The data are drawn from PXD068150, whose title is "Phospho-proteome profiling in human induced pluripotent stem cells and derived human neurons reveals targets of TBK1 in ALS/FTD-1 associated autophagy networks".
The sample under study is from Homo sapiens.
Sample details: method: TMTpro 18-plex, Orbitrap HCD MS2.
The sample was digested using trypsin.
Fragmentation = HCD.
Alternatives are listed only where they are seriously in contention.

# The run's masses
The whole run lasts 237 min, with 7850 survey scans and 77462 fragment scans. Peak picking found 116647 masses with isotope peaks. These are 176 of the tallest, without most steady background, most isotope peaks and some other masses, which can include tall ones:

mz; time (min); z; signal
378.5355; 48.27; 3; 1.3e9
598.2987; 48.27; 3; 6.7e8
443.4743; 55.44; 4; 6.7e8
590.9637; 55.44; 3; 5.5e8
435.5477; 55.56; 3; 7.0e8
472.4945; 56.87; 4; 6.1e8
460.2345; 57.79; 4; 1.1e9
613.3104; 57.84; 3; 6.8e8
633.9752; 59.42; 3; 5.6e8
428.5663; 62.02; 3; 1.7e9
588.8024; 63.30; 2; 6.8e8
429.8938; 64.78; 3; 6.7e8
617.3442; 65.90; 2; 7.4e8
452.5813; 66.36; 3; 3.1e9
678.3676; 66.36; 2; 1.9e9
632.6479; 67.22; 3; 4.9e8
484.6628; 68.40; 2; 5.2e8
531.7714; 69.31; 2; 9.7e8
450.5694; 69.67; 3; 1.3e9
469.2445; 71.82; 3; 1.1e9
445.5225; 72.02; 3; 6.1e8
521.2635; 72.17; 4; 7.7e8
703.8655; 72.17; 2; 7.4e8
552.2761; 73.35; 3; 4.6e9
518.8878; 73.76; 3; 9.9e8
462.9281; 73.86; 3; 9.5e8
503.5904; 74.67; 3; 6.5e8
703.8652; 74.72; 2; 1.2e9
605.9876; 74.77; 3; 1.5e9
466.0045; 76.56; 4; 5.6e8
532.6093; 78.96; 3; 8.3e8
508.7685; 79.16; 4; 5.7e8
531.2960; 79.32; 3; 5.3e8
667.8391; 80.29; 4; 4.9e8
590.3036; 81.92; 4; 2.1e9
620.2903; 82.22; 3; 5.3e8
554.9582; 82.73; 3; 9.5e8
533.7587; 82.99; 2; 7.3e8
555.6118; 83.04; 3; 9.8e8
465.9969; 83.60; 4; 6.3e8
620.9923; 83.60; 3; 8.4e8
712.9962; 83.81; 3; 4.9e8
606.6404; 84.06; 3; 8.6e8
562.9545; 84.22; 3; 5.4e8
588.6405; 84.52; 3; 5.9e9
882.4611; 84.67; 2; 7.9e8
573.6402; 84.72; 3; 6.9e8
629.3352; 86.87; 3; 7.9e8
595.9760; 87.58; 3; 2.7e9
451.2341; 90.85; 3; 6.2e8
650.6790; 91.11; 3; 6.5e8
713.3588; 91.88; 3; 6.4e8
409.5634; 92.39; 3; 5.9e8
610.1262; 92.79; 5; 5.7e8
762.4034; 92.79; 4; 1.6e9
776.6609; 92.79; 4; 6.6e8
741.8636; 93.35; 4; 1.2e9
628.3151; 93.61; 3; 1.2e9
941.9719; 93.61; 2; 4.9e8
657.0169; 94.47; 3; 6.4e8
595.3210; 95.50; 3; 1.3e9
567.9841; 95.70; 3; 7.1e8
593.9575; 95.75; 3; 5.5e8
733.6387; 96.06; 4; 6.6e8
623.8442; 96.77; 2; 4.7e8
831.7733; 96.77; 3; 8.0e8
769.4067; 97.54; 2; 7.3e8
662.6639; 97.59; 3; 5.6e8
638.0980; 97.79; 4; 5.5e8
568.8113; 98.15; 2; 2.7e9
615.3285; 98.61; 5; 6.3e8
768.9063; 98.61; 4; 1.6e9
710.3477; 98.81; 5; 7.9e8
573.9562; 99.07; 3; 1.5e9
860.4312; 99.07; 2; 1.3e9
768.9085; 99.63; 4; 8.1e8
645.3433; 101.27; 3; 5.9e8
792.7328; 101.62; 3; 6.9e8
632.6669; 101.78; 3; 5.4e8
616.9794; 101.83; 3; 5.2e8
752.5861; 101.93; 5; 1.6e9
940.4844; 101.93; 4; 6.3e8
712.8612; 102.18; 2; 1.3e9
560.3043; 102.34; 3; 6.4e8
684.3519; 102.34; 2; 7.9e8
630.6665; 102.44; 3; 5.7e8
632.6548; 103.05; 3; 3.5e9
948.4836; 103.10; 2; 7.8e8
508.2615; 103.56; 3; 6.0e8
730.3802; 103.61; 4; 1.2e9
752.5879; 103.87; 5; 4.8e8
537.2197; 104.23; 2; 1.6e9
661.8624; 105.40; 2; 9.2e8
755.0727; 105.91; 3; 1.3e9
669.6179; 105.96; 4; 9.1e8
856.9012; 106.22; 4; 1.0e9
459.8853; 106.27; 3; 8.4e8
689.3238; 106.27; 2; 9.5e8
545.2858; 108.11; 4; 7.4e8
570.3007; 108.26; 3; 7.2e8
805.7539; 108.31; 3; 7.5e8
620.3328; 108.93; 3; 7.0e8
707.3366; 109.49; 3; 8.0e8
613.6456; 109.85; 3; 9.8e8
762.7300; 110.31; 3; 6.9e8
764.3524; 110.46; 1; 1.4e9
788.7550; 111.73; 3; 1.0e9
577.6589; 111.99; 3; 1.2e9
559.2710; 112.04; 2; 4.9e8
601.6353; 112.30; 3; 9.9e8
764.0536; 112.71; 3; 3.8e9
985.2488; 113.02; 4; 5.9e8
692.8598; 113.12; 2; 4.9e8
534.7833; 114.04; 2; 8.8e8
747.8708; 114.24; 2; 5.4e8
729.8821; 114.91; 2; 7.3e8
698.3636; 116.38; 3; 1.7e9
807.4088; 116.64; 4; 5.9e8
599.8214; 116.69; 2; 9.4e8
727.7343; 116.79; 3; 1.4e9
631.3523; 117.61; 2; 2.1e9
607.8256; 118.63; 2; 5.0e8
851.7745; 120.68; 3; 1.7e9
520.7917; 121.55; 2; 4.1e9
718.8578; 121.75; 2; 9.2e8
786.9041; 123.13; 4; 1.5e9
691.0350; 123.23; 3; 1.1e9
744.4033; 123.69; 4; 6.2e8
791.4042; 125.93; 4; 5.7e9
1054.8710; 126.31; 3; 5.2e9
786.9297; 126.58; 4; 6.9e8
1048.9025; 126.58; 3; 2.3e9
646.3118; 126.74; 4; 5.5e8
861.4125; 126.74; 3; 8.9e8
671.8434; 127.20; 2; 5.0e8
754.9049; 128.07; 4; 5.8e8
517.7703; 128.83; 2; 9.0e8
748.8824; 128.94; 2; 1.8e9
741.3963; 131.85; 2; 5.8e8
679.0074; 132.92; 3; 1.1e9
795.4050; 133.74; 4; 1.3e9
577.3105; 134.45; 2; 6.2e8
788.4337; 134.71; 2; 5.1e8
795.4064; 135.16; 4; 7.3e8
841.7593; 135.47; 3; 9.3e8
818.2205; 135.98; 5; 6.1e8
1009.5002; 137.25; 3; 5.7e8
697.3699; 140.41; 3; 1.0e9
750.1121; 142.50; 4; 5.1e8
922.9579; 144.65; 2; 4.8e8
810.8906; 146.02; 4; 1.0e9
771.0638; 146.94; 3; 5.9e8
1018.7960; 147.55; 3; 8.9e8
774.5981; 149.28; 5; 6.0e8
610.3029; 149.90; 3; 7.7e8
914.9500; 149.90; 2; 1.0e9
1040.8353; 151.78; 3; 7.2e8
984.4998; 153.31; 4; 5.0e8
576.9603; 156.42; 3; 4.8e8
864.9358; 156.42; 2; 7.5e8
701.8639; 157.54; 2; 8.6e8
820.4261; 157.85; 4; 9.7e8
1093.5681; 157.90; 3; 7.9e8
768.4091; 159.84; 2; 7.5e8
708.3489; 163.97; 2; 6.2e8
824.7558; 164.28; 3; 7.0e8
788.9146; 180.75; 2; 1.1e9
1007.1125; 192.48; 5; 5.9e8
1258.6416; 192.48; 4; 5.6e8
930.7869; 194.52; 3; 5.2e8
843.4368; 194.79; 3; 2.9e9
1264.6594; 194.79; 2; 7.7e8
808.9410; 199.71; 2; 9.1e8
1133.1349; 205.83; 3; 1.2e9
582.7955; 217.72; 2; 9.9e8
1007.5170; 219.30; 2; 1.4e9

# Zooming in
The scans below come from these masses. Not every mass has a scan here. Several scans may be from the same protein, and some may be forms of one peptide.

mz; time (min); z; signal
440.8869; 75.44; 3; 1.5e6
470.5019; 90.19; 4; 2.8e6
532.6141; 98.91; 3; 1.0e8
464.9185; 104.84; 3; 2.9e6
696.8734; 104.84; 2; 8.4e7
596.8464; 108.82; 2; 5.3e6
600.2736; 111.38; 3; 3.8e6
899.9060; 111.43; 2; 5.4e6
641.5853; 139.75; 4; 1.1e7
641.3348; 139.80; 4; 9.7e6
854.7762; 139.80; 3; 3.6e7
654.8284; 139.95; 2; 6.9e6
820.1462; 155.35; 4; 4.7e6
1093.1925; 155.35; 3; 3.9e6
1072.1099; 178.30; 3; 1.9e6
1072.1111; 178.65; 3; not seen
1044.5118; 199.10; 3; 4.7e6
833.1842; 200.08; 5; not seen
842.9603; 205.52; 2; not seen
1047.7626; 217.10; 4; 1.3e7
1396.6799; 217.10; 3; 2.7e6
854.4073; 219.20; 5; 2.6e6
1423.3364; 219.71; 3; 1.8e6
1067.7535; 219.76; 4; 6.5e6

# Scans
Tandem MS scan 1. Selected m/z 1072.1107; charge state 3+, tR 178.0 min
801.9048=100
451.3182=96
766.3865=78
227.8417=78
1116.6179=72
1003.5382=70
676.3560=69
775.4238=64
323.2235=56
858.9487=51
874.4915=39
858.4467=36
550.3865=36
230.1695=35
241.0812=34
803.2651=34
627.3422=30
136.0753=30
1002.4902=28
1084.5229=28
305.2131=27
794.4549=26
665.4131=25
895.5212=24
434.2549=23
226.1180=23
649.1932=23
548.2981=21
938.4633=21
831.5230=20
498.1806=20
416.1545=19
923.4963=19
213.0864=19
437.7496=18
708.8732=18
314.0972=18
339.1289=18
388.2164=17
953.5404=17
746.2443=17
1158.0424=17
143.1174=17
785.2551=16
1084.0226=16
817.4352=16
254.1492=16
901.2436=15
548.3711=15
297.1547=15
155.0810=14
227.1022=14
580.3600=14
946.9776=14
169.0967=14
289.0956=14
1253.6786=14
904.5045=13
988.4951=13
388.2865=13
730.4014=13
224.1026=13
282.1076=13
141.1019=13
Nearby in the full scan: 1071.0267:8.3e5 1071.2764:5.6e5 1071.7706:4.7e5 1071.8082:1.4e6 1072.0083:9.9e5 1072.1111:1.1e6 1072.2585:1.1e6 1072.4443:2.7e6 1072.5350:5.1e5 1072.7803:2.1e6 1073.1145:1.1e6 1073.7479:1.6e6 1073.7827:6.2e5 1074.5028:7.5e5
Annotation:
136.08  imm(Y)
155.08  internal GP
289.10  internal C[+57.0215]Q
305.21  intact tag
416.15  internal HYD
434.25  b1
548.30  b2
627.34  b8²⁺
649.19  y6-H3PO4
676.36  b3
708.87  b9²⁺
746.24  y7-H3PO4
766.39  b10²⁺
775.42  b4
801.90  b11²⁺
803.27  y8-H3PO4
858.45  b12²⁺
858.95  b12²⁺+i
874.49  b5
901.24  y8
938.46  b13²⁺
1002.49  b14²⁺
1003.54  b6
1084.02  b15²⁺
1084.52  b15²⁺+i
1116.62  b7
1253.68  b8
Peptide call: [+304.2071]-ENQVVELHYDAIC[+57.0215]QYM[+15.9949]GPS[+79.9663]DTDDD
Posterior probability: 65%
Close rivals: [+304.2071]-ENQVVELHYDAIC[+57.0215]QYM[+15.9949]GPSDT[+79.9663]DDD [35%]
Same sequence; the site is what is uncertain.

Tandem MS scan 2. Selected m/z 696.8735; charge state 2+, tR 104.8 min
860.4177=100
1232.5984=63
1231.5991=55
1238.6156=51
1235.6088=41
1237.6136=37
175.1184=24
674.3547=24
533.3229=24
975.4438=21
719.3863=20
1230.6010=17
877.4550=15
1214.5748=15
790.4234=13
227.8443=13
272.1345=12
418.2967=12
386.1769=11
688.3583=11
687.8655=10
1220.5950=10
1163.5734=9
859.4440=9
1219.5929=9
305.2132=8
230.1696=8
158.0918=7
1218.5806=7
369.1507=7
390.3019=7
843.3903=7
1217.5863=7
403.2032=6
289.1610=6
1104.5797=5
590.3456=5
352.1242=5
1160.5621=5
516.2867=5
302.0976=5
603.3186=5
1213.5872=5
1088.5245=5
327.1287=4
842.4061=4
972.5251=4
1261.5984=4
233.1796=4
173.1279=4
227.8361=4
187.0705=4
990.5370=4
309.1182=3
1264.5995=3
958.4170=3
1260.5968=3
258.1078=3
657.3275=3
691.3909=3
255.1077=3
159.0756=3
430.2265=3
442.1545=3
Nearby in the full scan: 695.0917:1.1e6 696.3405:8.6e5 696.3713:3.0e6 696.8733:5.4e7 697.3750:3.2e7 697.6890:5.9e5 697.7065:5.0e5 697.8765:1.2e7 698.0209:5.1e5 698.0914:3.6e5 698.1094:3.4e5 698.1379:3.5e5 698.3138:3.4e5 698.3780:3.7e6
Annotation:
158.09  y1-NH3
159.08  internal AS
175.12  y1
187.07  internal GE
258.11  internal GEA
272.13  y2-NH3
289.16  y2
302.10  internal DGE
305.21  intact tag
386.18  y3-NH3
390.30  a1
403.20  y3
418.30  b1
516.29  y4
533.32  b2
590.35  b3
603.32  y5
657.33  y6-NH3
674.35  y6
687.87  parent-H2O²⁺
688.36  parent-NH3²⁺
691.39  a4
719.39  b4
790.42  b5
842.41  y8-H2O
843.39  y8-NH3
859.44  b6-H2O
860.42  y8
877.46  b6
958.42  y9-NH3
972.53  b7-H2O
975.44  y9
990.54  b7
1104.58  b8
Peptide call: [+304.2071]-LDGEASINNR
Posterior probability: 99%

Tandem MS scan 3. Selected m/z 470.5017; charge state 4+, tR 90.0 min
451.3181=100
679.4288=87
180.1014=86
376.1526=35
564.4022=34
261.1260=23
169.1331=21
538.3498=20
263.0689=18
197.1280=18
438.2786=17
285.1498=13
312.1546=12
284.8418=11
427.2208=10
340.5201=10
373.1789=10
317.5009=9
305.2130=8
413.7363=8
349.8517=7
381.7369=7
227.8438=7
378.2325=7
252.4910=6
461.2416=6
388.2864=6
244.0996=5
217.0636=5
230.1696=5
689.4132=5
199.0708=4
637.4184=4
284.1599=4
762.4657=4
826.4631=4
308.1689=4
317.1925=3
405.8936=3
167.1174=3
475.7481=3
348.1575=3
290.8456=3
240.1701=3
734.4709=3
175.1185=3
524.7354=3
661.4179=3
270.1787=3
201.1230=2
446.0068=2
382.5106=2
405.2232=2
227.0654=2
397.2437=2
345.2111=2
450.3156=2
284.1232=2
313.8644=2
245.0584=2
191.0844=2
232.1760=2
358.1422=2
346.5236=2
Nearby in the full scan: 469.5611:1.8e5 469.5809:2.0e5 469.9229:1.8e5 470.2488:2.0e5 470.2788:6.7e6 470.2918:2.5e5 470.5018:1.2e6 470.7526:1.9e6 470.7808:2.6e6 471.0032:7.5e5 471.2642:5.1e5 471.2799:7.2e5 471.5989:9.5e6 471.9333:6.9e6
Annotation: none made
Peptide call: no confident match

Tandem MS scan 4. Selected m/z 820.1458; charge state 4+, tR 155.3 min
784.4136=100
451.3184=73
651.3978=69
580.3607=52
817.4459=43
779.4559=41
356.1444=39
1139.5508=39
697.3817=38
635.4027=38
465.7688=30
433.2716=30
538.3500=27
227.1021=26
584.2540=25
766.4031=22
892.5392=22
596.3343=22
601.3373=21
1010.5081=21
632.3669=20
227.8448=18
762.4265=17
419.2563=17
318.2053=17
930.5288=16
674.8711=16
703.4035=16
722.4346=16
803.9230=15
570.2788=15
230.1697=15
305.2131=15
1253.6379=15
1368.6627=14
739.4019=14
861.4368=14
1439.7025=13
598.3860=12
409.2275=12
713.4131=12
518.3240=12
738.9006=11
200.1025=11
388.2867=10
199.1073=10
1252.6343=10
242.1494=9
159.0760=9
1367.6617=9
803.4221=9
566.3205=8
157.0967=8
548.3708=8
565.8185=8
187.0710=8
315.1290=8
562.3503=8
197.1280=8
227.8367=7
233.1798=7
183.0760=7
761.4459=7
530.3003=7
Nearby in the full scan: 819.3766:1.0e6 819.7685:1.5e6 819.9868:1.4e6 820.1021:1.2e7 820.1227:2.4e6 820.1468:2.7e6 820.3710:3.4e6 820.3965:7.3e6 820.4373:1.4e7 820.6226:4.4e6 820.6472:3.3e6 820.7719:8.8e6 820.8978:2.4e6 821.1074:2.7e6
Annotation:
305.21  intact tag
419.26  b1
451.32  y1
518.32  b2
598.39  y2
632.37  b3
703.40  b4
713.41  y3
817.45  b5
930.53  b6
Peptide call: [+304.2071]-NVNANLLAEAGTS[+79.9663]QDGGDAGTSHDFK[+304.2071]
Posterior probability: 35%
Close rivals: [+304.2071]-NVNANLLAEAGT[+79.9663]SQDGGDAGTSHDFK[+304.2071] [20%]; [+304.2071]-NVNANLLAEAGTSQDGGDAGTS[+79.9663]HDFK[+304.2071] [20%]; [+304.2071]-NVNANLLAEAGTSQDGGDAGT[+79.9663]SHDFK[+304.2071] [10%]
Same sequence; the site is what is uncertain.
Looks chimeric with: [+304.2071]-QYTSPEEIDAQLQAEK[+304.2071] (3+), giving y2 580.36, b2 596.33, y3 651.40, b3 697.38, y4 779.46, b4 784.41, y5 892.54, b6 1010.51, b7 1139.55, b8 1252.63, b9 1367.66

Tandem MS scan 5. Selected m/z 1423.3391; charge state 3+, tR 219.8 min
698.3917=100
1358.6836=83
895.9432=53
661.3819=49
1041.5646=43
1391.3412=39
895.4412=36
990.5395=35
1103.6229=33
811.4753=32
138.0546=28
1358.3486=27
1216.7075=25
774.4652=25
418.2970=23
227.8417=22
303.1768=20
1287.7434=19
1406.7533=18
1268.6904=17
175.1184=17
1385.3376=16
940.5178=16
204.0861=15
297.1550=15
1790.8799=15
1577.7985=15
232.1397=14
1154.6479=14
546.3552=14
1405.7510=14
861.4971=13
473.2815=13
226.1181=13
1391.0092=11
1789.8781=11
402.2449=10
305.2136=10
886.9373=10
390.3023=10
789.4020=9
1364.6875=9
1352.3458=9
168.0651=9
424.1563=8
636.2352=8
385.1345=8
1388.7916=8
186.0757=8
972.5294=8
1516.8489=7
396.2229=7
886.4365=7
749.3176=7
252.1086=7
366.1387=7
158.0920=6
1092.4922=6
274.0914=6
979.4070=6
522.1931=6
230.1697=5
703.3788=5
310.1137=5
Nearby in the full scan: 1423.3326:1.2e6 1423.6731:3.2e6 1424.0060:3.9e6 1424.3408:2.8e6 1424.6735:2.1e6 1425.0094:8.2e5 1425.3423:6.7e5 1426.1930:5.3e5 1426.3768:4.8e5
Annotation:
158.09  y1-NH3
175.12  y1
226.12  internal PQ
232.14  y2
252.11  internal HN
297.16  internal PQA
303.18  y3
305.21  intact tag
310.11  internal GDH
385.13  internal PDGD
390.30  a1
396.22  internal PQAV
402.24  y4
418.30  b1
424.16  internal GDHN
473.28  y5
522.19  internal PDGDH
546.36  b2
636.24  internal PDGDHN
661.38  b3
698.39  y7
703.38  y13²⁺
774.47  b4
789.40  y15²⁺
811.48  y8
861.50  b5
886.44  y17-H2O²⁺
886.94  y17-NH3²⁺
895.44  y17²⁺
895.94  y17²⁺+i
940.52  y9
972.53  b6-H2O
990.54  b6
1041.56  y10
1103.62  b7
1154.65  y11
1216.71  b8
1268.69  y12
1287.74  b9
1388.79  b10
1405.75  y13
1406.75  y13+i
1516.85  b12
1577.80  y15
1789.88  y17
1790.88  y17+i
Peptide call: [+304.2071]-LQDISELLATGAGLS[+79.9663]ES[+79.9663]EAEPDGDHNITELPQAVAGR
Posterior probability: 98%

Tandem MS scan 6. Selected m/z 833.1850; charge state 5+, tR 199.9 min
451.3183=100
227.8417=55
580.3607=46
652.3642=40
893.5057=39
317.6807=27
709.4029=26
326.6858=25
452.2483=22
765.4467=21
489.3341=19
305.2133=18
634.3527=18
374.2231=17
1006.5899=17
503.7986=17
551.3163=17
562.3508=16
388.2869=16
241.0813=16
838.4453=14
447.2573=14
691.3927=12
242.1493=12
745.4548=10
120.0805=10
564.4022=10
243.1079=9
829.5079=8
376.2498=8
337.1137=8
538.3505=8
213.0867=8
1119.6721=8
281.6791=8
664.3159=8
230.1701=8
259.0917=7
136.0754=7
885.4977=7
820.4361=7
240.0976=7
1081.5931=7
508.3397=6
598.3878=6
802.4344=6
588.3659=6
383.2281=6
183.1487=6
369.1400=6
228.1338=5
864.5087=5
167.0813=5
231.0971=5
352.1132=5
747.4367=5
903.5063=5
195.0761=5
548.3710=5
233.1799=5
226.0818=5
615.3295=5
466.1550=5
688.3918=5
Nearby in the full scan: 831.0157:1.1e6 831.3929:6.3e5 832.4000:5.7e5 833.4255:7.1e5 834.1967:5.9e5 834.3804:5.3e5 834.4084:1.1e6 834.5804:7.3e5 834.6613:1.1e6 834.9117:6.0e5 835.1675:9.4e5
Annotation: none made
Peptide call: none found

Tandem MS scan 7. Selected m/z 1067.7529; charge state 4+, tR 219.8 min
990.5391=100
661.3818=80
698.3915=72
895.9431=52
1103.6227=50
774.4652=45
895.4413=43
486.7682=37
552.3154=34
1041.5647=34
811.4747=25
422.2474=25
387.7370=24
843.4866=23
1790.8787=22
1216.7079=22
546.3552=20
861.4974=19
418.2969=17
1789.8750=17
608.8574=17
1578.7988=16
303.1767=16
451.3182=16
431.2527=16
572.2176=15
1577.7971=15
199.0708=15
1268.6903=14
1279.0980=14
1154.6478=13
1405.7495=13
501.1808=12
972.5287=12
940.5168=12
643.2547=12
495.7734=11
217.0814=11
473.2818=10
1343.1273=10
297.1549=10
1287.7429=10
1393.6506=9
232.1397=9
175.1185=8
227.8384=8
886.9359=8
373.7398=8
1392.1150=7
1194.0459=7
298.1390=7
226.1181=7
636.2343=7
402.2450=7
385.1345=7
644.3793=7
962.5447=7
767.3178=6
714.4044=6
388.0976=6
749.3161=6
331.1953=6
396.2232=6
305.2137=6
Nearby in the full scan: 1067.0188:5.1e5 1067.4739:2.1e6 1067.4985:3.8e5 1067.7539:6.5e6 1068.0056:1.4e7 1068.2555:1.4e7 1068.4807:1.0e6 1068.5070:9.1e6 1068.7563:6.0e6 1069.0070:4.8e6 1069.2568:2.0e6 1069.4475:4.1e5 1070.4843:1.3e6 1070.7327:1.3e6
Annotation:
175.12  y1
199.07  internal SE-H2O
217.08  internal SE
226.12  internal PQ
232.14  y2
297.15  internal PQA
298.14  internal AEP
303.18  y3
305.21  intact tag
385.13  internal PDGD
396.22  internal PQAV
402.25  y4
418.30  b1
473.28  y5
546.36  b2
636.23  internal PDGDHN
661.38  b3
698.39  y7
774.47  b4
811.47  y8
843.49  b5-H2O
861.50  b5
886.94  y17-NH3²⁺
895.44  y17²⁺
895.94  y17²⁺+i
940.52  y9
962.54  a6
972.53  b6-H2O
990.54  b6
1041.56  y10
1103.62  b7
1154.65  y11
1216.71  b8
1268.69  y12
1287.74  b9
1392.12  y27-NH3²⁺
1405.75  y13
1577.80  y15
1578.80  b12-H2O
1789.88  y17
1790.88  y17+i
Peptide call: [+304.2071]-LQDISELLAT[+79.9663]GAGLSES[+79.9663]EAEPDGDHNITELPQAVAGR
Posterior probability: 35%
Close rivals: [+304.2071]-LQDISELLAT[+79.9663]GAGLS[+79.9663]ESEAEPDGDHNITELPQAVAGR [35%]; [+304.2071]-LQDISELLATGAGLS[+79.9663]ES[+79.9663]EAEPDGDHNITELPQAVAGR [30%]
Same sequence; the site is what is uncertain.

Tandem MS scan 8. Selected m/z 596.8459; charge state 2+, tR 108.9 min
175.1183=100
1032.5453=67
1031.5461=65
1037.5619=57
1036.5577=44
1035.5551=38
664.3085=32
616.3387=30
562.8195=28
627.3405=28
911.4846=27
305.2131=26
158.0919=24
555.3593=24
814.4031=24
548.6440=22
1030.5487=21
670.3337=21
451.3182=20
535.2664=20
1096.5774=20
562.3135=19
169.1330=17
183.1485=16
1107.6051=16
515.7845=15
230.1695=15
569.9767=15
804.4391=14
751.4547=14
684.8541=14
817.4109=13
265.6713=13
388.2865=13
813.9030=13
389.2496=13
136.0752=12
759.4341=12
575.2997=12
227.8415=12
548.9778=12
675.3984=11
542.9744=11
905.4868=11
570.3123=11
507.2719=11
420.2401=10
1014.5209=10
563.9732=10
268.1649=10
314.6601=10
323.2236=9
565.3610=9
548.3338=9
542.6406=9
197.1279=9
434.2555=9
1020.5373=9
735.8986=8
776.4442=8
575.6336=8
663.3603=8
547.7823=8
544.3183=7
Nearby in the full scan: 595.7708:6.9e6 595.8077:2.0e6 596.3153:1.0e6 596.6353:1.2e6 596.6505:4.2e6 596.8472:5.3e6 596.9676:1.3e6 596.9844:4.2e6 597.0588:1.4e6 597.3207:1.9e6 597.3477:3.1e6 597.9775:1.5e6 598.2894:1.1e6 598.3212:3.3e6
Annotation:
158.09  y1-NH3
175.12  y1
305.21  intact tag
389.25  y3
434.26  b1
562.31  b2
675.40  b3
759.43  y6
776.44  a4
804.44  b4
905.49  b5
Peptide call: [+304.2071]-EQLETLR
Posterior probability: 75%
Close rivals: [+304.2071]-EQIETLR [20%]
I/L variants: identical fragment masses.

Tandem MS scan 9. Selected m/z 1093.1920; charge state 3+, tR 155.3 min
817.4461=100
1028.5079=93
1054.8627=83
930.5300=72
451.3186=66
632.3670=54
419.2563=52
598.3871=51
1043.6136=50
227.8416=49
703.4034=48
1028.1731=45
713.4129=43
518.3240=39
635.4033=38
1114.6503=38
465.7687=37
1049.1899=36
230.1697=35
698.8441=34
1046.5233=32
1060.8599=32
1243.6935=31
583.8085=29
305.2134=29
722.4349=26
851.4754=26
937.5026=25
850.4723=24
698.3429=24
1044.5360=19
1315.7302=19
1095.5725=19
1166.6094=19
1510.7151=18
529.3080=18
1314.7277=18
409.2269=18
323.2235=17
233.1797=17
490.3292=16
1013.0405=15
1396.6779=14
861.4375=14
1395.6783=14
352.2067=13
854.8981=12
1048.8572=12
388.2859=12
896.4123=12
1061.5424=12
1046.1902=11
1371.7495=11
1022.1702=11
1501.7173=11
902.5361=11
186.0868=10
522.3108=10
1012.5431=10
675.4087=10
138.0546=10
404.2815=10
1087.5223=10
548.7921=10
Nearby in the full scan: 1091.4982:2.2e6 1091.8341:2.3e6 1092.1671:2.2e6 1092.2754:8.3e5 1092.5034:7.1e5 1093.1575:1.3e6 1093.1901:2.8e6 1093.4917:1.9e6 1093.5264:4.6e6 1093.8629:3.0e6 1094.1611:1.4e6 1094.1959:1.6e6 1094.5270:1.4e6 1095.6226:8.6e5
Annotation:
186.09  internal NA
305.21  intact tag
419.26  b1
451.32  y1
490.33  a2
518.32  b2
583.81  y8²⁺
598.39  y2
632.37  b3
675.41  a4
698.34  y11²⁺
698.84  y11²⁺+i
703.40  b4
713.41  y3
817.45  b5
850.47  y4
851.48  y4+i
902.54  a6
930.53  b6
937.50  y5
1043.61  b7
1087.52  parent-NH3³⁺
1095.57  y7
1114.65  b8
1166.61  y8
1243.69  b9
1314.73  b10
1315.73  b10+i
1371.75  b11
1395.68  y11
1396.68  y11+i
1510.72  y12
Peptide call: [+304.2071]-NVNANLLAEAGTS[+79.9663]QDGGDAGTSHDFK[+304.2071]
Posterior probability: 75%
Close rivals: [+304.2071]-NVNANLLAEAGT[+79.9663]SQDGGDAGTSHDFK[+304.2071] [25%]
Same sequence; the site is what is uncertain.

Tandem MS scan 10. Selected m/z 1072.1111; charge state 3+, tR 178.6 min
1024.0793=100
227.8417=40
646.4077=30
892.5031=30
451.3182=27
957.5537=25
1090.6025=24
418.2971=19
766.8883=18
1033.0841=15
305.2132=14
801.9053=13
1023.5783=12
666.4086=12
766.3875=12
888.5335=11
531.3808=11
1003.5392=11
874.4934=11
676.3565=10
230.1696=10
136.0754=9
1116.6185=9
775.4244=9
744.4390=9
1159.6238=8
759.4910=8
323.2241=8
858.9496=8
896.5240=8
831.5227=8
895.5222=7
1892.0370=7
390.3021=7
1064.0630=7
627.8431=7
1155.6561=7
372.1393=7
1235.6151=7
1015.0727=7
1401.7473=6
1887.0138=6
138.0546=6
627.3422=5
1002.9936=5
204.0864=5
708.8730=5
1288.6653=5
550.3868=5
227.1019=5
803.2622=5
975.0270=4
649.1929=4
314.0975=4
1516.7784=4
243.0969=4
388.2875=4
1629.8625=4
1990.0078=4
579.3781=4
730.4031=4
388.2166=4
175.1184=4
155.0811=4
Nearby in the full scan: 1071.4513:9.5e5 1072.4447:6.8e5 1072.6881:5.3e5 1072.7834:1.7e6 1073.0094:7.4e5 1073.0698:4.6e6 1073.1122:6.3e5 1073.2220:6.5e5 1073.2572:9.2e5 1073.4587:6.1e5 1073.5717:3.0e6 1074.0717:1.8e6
Annotation:
136.08  imm(Y)
305.21  intact tag
627.34  b8²⁺
627.84  b8²⁺+i
649.19  y6-H3PO4
676.36  b3
708.87  b9²⁺
766.39  b10²⁺
766.89  b10²⁺+i
775.42  b4
801.91  b11²⁺
803.26  y8-H3PO4
874.49  b5
1003.54  b6
1116.62  b7
Peptide call: [+304.2071]-ENQVVELHYDAIC[+57.0215]QYM[+15.9949]GPS[+79.9663]DTDDD
Posterior probability: 50%
Close rivals: [+304.2071]-ENQVVELHYDAIC[+57.0215]QYM[+15.9949]GPSDT[+79.9663]DDD [30%]; [+304.2071]-ENQVVELHYDAIC[+57.0215]QY[+79.9663]M[+15.9949]GPSDTDDD [10%]
Same sequence; the site is what is uncertain.

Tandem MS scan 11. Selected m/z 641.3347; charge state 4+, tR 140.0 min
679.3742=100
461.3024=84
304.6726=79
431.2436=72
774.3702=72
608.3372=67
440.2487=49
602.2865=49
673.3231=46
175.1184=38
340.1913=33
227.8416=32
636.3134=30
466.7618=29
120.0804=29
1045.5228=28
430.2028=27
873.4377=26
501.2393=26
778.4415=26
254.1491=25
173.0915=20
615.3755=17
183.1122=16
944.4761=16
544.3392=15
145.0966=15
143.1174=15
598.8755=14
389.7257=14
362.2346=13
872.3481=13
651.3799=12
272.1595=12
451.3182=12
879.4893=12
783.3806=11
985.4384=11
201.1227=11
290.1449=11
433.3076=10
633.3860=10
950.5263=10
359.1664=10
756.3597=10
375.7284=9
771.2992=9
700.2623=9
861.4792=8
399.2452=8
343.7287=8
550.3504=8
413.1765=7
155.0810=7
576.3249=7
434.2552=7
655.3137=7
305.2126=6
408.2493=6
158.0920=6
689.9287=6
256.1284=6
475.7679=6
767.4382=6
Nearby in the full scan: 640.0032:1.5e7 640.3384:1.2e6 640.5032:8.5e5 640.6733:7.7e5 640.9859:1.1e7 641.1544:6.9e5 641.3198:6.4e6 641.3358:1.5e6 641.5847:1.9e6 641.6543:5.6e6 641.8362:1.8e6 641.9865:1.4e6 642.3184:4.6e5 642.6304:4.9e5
Annotation:
120.08  imm(F)
305.21  intact tag
433.31  y1-H2O
434.26  b1
451.32  y1
550.35  y4²⁺
598.88  y5²⁺
633.39  y6-H3PO4²⁺
636.31  b3
689.93  y7-H3PO4²⁺
783.38  b4
985.44  b6
Peptide call: [+304.2071]-ESDFSDTLS[+79.9663]PSK[+304.2071]EK[+304.2071]
Posterior probability: 90%

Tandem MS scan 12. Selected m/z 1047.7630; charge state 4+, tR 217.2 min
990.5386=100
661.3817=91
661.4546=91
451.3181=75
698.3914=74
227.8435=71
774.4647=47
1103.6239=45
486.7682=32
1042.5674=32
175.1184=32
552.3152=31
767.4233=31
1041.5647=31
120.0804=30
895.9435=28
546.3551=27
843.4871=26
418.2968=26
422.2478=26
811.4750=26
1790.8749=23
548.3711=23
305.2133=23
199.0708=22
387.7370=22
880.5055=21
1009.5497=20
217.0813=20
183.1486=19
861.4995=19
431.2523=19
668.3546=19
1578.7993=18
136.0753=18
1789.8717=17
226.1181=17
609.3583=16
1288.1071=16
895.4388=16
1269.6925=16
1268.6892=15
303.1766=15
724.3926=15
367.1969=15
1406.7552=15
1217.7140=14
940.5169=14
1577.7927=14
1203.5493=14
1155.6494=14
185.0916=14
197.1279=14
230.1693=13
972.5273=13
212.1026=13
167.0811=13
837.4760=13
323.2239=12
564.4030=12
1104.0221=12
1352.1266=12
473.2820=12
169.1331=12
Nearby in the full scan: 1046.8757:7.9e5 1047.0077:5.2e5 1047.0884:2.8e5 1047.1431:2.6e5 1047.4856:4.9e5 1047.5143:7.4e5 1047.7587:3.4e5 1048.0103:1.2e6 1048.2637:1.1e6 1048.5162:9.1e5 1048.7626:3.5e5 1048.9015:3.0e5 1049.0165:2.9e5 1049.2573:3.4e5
Annotation:
175.12  y1
303.18  y3
305.21  intact tag
418.30  b1
473.28  y5
546.36  b2
661.38  b3
698.39  y7
774.46  b4
811.48  y8
843.49  b5-H2O
861.50  b5
895.44  y17²⁺
895.94  y17²⁺+i
940.52  y9
972.53  b6-H2O
990.54  b6
1041.56  y10
1042.57  y10+i
1103.62  b7
1268.69  y12
1269.69  y12+i
1577.79  y15
1578.80  y15+i
1789.87  y17
1790.87  y17+i
Peptide call: [+304.2071]-LQDISELLATGAGLSES[+79.9663]EAEPDGDHNITELPQAVAGR
Posterior probability: 30%
Close rivals: [+304.2071]-LQDISELLATGAGLS[+79.9663]ESEAEPDGDHNITELPQAVAGR [30%]; [+304.2071]-LQDISELLAT[+79.9663]GAGLSESEAEPDGDHNITELPQAVAGR [25%]
Same sequence; the site is what is uncertain.

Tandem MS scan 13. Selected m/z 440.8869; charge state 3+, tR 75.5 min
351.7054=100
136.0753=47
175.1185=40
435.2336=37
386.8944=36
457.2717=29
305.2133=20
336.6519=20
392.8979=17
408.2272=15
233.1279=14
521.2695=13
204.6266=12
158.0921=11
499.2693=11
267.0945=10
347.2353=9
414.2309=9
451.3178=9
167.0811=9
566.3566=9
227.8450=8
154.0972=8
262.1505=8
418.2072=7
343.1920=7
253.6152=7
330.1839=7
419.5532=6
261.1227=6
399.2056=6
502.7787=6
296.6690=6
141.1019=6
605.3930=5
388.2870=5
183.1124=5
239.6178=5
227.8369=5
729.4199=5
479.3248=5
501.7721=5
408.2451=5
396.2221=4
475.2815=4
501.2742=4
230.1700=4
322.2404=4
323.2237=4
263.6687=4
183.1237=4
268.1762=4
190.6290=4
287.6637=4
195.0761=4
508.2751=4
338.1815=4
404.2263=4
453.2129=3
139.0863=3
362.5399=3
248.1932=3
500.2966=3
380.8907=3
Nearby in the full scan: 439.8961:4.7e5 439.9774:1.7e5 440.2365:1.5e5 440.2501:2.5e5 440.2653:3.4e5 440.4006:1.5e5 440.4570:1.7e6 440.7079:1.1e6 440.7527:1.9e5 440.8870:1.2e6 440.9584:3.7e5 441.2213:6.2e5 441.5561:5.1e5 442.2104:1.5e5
Annotation: none made
Peptide call: not identified

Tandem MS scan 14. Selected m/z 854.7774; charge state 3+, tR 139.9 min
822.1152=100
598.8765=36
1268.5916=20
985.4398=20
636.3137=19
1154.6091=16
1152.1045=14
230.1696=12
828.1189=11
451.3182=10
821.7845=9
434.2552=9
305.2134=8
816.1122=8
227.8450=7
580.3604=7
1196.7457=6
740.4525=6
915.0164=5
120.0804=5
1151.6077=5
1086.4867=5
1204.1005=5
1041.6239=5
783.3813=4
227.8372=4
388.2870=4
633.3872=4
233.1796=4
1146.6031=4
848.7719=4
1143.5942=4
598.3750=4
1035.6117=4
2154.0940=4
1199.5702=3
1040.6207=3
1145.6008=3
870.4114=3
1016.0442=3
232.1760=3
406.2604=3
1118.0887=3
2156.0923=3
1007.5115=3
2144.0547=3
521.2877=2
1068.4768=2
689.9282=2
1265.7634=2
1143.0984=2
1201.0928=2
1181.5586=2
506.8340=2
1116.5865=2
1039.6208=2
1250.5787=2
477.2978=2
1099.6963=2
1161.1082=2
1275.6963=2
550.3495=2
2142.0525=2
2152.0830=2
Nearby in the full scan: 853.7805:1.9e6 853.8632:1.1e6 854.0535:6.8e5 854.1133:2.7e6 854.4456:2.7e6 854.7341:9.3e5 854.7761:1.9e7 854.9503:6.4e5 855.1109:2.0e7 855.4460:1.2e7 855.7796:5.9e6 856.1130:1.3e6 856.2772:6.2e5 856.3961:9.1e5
Same neutral mass as scan 11, at another charge and at about the same time. The peaks in common include scan 11's b1, b3, b4, b6, y1, y4²⁺ and y5²⁺.
Annotation:
120.08  imm(F)
305.21  intact tag
406.26  a1
434.26  b1
451.32  y1
506.83  y3²⁺
521.29  b2
550.35  y4²⁺
580.36  y2
598.88  y5²⁺
633.39  y6-H3PO4²⁺
636.31  b3
689.93  y7-H3PO4²⁺
740.45  y8-H3PO4²⁺
783.38  b4
822.12  parent-H3PO4³⁺
848.77  parent-H2O³⁺
870.41  b5
915.02  y11-H3PO4²⁺
985.44  b6
1007.51  b13-H3PO4²⁺
1016.04  y13-H3PO4²⁺
1068.48  b7-H2O
1086.49  b7
1099.70  y4
1181.56  b8-H2O
1196.75  y5
1199.57  b8
1265.76  y6-H3PO4
1268.59  b9-H3PO4
Peptide call: [+304.2071]-ESDFSDTLS[+79.9663]PSK[+304.2071]EK[+304.2071]
Posterior probability: 99%

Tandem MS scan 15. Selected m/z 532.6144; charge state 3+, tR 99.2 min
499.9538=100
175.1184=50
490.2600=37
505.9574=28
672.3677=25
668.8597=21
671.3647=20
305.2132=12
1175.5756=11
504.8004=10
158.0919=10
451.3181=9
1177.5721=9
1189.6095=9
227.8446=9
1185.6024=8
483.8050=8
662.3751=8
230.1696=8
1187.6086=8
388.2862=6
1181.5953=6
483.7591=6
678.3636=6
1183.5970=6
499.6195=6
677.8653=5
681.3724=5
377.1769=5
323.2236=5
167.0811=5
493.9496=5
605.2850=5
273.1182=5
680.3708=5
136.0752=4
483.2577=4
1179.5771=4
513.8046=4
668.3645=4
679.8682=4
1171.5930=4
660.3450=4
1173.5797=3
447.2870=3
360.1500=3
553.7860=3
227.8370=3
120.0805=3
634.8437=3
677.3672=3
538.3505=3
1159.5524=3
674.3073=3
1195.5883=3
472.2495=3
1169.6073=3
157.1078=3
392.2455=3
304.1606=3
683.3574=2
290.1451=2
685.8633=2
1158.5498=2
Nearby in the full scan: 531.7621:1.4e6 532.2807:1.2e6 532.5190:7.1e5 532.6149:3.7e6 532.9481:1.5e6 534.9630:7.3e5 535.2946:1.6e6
Annotation:
157.11  y1-H2O
158.09  y1-NH3
175.12  y1
273.12  y2-NH3
290.15  y2
305.21  intact tag
360.15  y3-NH3
377.18  y3
392.25  b1
447.29  b3-H3PO4²⁺
472.25  y4-H2O
490.26  y4
499.95  parent-H3PO4³⁺
504.80  b4-H3PO4²⁺
553.79  b4²⁺
605.29  y5
662.38  b7-H3PO4²⁺
674.31  y6-H3PO4
Peptide call: [+304.2071]-SK[+304.2071]S[+79.9663]DLSDR
Posterior probability: 95%

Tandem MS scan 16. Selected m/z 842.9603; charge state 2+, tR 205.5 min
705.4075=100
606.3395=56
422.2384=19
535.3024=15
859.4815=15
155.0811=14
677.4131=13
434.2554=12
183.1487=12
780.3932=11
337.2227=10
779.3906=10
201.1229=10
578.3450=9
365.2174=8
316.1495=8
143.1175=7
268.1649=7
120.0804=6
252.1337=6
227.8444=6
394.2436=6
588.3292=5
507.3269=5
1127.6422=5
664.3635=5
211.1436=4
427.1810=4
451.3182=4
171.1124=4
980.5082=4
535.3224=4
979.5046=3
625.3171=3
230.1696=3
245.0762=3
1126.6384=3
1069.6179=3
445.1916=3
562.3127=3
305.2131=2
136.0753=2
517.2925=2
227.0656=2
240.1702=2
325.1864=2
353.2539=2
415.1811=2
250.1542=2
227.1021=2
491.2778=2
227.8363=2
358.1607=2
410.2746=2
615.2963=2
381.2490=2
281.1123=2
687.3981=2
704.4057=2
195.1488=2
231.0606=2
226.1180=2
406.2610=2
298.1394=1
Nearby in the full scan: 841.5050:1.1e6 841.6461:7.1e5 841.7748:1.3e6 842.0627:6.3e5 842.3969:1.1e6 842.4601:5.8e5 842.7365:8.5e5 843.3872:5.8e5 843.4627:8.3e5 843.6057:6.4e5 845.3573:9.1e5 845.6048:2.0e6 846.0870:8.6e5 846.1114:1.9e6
Annotation: none made
Peptide call: not identified

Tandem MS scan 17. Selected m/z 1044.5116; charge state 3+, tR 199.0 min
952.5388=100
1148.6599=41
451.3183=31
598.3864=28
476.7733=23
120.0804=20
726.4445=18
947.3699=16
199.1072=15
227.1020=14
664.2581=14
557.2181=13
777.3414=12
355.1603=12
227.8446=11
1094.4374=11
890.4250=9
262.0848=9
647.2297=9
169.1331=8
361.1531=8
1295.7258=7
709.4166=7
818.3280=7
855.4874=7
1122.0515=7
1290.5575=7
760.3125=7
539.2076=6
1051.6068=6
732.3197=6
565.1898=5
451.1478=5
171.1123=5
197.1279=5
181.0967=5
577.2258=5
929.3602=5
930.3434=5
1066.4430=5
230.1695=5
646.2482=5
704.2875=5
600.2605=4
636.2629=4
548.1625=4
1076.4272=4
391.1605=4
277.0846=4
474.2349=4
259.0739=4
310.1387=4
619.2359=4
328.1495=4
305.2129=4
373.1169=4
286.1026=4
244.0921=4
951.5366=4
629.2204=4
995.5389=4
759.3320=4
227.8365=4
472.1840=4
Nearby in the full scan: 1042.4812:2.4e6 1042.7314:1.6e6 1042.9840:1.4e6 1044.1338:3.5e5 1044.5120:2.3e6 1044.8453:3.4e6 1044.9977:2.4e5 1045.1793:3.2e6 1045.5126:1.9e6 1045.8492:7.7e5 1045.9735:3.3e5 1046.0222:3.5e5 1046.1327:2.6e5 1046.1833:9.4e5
Annotation:
120.08  imm(F)
169.13  internal PV-CO
171.11  internal PT-CO
181.10  internal PT-H2O
197.13  internal PV
199.11  internal PT
227.10  internal PE
244.09  internal NE
259.07  internal EM[+15.9949]-H2O
262.08  internal M[+15.9949]N
277.08  internal EM[+15.9949]
286.10  b3-H2O
305.21  intact tag
310.14  internal PTE-H2O
328.15  internal PTE
355.16  internal PEQ
361.15  internal M[+15.9949]NV
391.16  internal FNE
451.15  b4
451.32  y1
474.23  internal M[+15.9949]NVL
476.77  y5²⁺
548.16  b5-NH3
557.22  internal PTEGGD
565.19  b5
598.39  y2
600.26  b6-CH4SO
636.26  a6
646.25  b6-H2O
647.23  b6-NH3
664.26  b6
709.42  y3-NH3
726.44  y3
759.33  b7-H2O
760.31  b7-NH3
777.34  b7
855.49  y4
890.43  b8
952.54  y5
1051.61  y6
1148.66  y7
1295.73  y8
Peptide call: SSEM[+15.9949]NVLIPTEGGDFNEFPVPEQFK[+304.2071]
Posterior probability: 99%

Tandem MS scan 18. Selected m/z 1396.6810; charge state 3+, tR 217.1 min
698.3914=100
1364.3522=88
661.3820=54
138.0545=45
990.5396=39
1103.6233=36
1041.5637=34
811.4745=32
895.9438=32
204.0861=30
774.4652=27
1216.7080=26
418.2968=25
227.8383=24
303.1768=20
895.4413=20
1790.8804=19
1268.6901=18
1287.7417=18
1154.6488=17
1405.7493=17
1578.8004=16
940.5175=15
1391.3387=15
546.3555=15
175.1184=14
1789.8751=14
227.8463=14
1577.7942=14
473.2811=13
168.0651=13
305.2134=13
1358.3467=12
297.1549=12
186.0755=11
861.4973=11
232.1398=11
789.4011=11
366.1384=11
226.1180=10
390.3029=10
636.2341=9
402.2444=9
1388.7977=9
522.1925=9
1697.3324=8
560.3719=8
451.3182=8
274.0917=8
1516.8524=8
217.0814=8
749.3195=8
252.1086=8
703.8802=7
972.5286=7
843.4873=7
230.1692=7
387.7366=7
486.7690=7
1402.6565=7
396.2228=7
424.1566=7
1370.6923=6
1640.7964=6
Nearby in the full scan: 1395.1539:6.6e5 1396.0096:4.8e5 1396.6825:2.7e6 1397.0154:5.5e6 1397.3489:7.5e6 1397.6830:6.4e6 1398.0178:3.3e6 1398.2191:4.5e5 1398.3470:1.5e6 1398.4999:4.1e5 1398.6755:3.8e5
Compared with scan 5, this peptide measures about 79.97 Da lighter. The peaks in common include that scan's y10, y11, y12, y13, y15, y15²⁺, y17 and y17²⁺.
Annotation:
175.12  y1
217.08  internal SE
226.12  internal PQ
232.14  y2
252.11  internal HN
297.15  internal PQA
303.18  y3
305.21  intact tag
390.30  a1
396.22  internal PQAV
402.24  y4
418.30  b1
424.16  internal GDHN
473.28  y5
522.19  internal PDGDH
546.36  b2
636.23  internal PDGDHN
661.38  b3
698.39  y7
774.47  b4
789.40  y15²⁺
811.47  y8
843.49  b5-H2O
861.50  b5
895.44  y17²⁺
895.94  y17²⁺+i
940.52  y9
972.53  b6-H2O
990.54  b6
1041.56  y10
1103.62  b7
1154.65  y11
1216.71  b8
1268.69  y12
1287.74  b9
1388.80  b10
1405.75  y13
1516.85  b12
1577.79  y15
1578.80  y15+i
1789.88  y17
1790.88  y17+i
Peptide call: [+304.2071]-LQDISELLATGAGLS[+79.9663]ESEAEPDGDHNITELPQAVAGR
Posterior probability: 50%
Close rivals: [+304.2071]-LQDISELLATGAGLSES[+79.9663]EAEPDGDHNITELPQAVAGR [45%]
Same sequence; the site is what is uncertain.

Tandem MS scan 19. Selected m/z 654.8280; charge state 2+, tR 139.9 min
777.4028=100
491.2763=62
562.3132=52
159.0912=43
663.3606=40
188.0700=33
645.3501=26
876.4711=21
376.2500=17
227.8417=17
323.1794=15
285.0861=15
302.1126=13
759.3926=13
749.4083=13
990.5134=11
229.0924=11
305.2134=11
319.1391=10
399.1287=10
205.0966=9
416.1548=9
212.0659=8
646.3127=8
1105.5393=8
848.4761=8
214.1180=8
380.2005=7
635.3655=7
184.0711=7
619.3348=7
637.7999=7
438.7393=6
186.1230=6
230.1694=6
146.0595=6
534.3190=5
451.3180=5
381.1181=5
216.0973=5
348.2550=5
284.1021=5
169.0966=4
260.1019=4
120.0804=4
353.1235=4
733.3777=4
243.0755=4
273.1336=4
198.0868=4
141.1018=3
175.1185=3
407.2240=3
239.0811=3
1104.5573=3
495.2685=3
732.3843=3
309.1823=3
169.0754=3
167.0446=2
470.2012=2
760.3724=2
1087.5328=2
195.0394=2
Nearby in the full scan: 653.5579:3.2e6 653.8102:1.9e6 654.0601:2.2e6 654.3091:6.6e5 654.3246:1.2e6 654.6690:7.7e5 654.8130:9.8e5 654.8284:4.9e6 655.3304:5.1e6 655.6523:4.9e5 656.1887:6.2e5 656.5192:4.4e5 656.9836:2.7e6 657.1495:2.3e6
Annotation:
159.09  imm(W)
186.12  internal NV-CO
198.09  internal TN-H2O
205.10  y1
214.12  internal NV
216.10  internal TN
229.09  internal NN
302.11  y2-NH3
305.21  intact tag
319.14  y2
348.26  a1
376.25  b1
416.15  y3-NH3
491.28  b2
534.32  a3
562.31  b3
635.37  a4
645.35  b4-H2O
646.31  parent-NH3²⁺
663.36  b4
749.41  a5
759.39  b5-H2O
760.37  b5-NH3
777.40  b5
848.48  a6
876.47  b6
990.51  b7
1087.53  b8-NH3
1104.56  b8
Peptide call: [+304.2071]-ADATNVNNW
Posterior probability: 99%

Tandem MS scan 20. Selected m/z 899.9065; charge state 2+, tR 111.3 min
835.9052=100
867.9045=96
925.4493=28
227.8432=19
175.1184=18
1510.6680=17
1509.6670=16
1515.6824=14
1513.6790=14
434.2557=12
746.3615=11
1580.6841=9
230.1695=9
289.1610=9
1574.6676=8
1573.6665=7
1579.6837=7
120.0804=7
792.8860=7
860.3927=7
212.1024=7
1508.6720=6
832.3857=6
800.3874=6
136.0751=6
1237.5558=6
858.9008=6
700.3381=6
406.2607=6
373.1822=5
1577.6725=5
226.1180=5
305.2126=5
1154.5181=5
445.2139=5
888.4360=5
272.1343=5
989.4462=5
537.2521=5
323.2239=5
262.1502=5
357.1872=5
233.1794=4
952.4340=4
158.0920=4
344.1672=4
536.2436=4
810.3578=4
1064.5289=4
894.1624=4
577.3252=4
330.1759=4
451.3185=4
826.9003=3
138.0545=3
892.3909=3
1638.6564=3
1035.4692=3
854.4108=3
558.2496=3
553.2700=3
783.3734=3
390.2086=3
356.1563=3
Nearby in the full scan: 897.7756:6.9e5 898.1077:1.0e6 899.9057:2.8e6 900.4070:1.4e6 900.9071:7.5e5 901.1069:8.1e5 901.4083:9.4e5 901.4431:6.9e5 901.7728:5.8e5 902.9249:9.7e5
Annotation:
120.08  imm(F)
136.08  imm(Y)
158.09  y1-NH3
175.12  y1
272.13  y2-NH3
289.16  y2
305.21  intact tag
373.18  y3-NH3
390.21  y3
406.26  a1
434.26  b1
536.24  y4-NH3
553.27  y4
700.34  y5
746.36  b4-CH4SO
783.37  y6-CH4SO
810.36  b4
854.41  y7-CH4SO
867.90  parent-CH4SO²⁺
888.44  b6-CH4SO
925.45  y8-CH4SO
952.43  b6
989.45  y8
1035.47  b7-CH4SO
1154.52  y10-CH4SO
Peptide call: [+304.2071]-EM[+15.9949]NDAAM[+15.9949]FYTNR
Posterior probability: 99%

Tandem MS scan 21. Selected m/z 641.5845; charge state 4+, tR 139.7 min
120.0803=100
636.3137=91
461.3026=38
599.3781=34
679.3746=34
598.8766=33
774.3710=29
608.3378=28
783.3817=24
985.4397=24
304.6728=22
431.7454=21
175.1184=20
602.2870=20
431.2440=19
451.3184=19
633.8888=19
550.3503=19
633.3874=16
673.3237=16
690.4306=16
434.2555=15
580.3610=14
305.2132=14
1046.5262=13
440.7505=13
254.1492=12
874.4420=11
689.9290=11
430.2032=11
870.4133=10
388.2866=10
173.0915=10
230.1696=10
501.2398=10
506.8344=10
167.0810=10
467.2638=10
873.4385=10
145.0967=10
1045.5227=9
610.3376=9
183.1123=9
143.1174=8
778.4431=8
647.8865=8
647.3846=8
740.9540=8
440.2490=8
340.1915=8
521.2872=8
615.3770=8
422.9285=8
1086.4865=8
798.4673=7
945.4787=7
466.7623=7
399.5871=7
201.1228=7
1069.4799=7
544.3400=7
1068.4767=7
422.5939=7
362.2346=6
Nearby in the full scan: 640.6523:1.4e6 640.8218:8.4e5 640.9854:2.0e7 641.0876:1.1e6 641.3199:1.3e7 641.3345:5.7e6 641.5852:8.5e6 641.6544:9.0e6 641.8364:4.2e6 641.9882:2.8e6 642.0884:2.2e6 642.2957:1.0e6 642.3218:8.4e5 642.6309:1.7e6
Annotation:
120.08  imm(F)
305.21  intact tag
399.59  y5³⁺
434.26  b1
451.32  y1
506.83  y3²⁺
521.29  b2
550.35  y4²⁺
580.36  y2
598.88  y5²⁺
599.38  y5²⁺+i
633.39  y6-H3PO4²⁺
633.89  y6-H3PO4²⁺+i
636.31  b3
689.93  y7-H3PO4²⁺
690.43  y7-H3PO4²⁺+i
783.38  b4
870.41  b5
985.44  b6
1068.48  b7-H2O
1069.48  b7-H2O+i
1086.49  b7
Peptide call: [+304.2071]-ESDFSDTLS[+79.9663]PSK[+304.2071]EK[+304.2071] selected as M+1
Posterior probability: 99%

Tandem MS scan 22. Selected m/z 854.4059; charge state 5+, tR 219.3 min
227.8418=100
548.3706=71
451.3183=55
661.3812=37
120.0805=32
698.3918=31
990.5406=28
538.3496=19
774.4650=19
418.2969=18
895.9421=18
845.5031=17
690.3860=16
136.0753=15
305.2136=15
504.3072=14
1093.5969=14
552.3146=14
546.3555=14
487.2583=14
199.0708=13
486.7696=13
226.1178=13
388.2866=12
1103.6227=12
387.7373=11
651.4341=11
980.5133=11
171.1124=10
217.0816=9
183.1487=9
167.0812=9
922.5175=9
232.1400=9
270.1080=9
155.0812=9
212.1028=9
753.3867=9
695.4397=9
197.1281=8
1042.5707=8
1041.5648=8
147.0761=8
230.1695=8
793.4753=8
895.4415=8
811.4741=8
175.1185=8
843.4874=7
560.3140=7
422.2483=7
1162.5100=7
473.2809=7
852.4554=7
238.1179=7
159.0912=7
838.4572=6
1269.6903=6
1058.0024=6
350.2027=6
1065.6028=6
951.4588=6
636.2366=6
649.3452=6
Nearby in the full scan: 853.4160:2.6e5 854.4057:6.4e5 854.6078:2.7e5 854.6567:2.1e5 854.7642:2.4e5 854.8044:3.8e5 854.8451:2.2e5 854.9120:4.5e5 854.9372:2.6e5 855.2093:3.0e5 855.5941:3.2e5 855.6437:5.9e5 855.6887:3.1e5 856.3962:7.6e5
Annotation:
175.12  y1
232.14  y2
270.11  internal PDG
305.21  intact tag
418.30  b1
473.28  y5
546.36  b2
636.24  internal PDGDHN
661.38  b3
698.39  y7
774.47  b4
811.47  y8
843.49  b5-H2O
895.44  y17²⁺
990.54  b6
1041.56  y10
1042.57  y10+i
1103.62  b7
Peptide call: [+304.2071]-LQDISELLATGAGLS[+79.9663]ES[+79.9663]EAEPDGDHNITELPQAVAGR
Posterior probability: 35%
Close rivals: [+304.2071]-LQDISELLAT[+79.9663]GAGLSES[+79.9663]EAEPDGDHNITELPQAVAGR [25%]; [+304.2071]-LQDISELLAT[+79.9663]GAGLS[+79.9663]ESEAEPDGDHNITELPQAVAGR [25%]
Same sequence; the site is what is uncertain.

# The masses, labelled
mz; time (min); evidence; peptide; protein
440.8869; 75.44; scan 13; unassigned; -
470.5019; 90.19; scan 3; unassigned; -
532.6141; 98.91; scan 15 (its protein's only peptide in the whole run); [+304.2071]-SK[+304.2071]S[+79.9663]DLSDR; FAM110B (rests on one peptide)
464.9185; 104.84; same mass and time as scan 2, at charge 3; [+304.2071]-LDGEASINNR; AHSA1
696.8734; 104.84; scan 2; [+304.2071]-LDGEASINNR; AHSA1
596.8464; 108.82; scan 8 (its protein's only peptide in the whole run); [+304.2071]-EQLETLR (I or L uncertain); CROCC2 (or a close relative) (rests on one peptide)
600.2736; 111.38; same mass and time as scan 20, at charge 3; [+304.2071]-EM[+15.9949]NDAAM[+15.9949]FYTNR; CAP1
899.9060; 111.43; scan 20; [+304.2071]-EM[+15.9949]NDAAM[+15.9949]FYTNR; CAP1
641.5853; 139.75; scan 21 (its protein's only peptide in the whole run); [+304.2071]-ESDFSDTLS[+79.9663]PSK[+304.2071]EK[+304.2071] selected as M+1; SLMAP (rests on one peptide)
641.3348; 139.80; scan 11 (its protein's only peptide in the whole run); [+304.2071]-ESDFSDTLS[+79.9663]PSK[+304.2071]EK[+304.2071]; SLMAP (rests on one peptide)
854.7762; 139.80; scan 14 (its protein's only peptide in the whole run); [+304.2071]-ESDFSDTLS[+79.9663]PSK[+304.2071]EK[+304.2071]; SLMAP (rests on one peptide)
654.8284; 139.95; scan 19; [+304.2071]-ADATNVNNW; AHSA1
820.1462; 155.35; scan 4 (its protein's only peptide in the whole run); [+304.2071]-NVNANLLAEAGTS[+79.9663]QDGGDAGTSHDFK[+304.2071] (site uncertain); ZBTB10 (rests on one peptide)
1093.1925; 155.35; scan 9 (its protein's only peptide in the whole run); [+304.2071]-NVNANLLAEAGTS[+79.9663]QDGGDAGTSHDFK[+304.2071] (site uncertain); ZBTB10 (rests on one peptide)
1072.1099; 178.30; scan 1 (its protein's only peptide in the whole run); [+304.2071]-ENQVVELHYDAIC[+57.0215]QYM[+15.9949]GPS[+79.9663]DTDDD (site uncertain); GPKOW (rests on one peptide)
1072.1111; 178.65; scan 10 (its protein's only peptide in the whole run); [+304.2071]-ENQVVELHYDAIC[+57.0215]QYM[+15.9949]GPS[+79.9663]DTDDD (site uncertain); GPKOW (rests on one peptide)
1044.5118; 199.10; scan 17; SSEM[+15.9949]NVLIPTEGGDFNEFPVPEQFK[+304.2071]; CAP1
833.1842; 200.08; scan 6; unassigned; -
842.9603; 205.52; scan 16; unassigned; -
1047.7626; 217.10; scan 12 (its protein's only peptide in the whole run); [+304.2071]-LQDISELLATGAGLSES[+79.9663]EAEPDGDHNITELPQAVAGR (site uncertain); PPAN (rests on one peptide)
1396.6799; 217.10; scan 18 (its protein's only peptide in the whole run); [+304.2071]-LQDISELLATGAGLS[+79.9663]ESEAEPDGDHNITELPQAVAGR (site uncertain); PPAN (rests on one peptide)
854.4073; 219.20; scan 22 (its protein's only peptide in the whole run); [+304.2071]-LQDISELLATGAGLS[+79.9663]ES[+79.9663]EAEPDGDHNITELPQAVAGR (site uncertain); PPAN (rests on one peptide)
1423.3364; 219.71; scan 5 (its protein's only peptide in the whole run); [+304.2071]-LQDISELLATGAGLS[+79.9663]ES[+79.9663]EAEPDGDHNITELPQAVAGR; PPAN (rests on one peptide)
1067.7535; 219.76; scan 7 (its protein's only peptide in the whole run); [+304.2071]-LQDISELLAT[+79.9663]GAGLSES[+79.9663]EAEPDGDHNITELPQAVAGR (site uncertain); PPAN (rests on one peptide)

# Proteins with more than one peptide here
- Scans 2 and 19: 2 peptides of Activator of 90 kDa heat shock protein ATPase homolog 1 (AHSA1, O95433). These scans cover residues 17-25 and 64-73 of its 338 residues.
- Scans 17 and 20: 2 peptides of Adenylyl cyclase-associated protein 1 (CAP1, Q01518). These scans cover residues 156-167 and 434-458 of its 475 residues.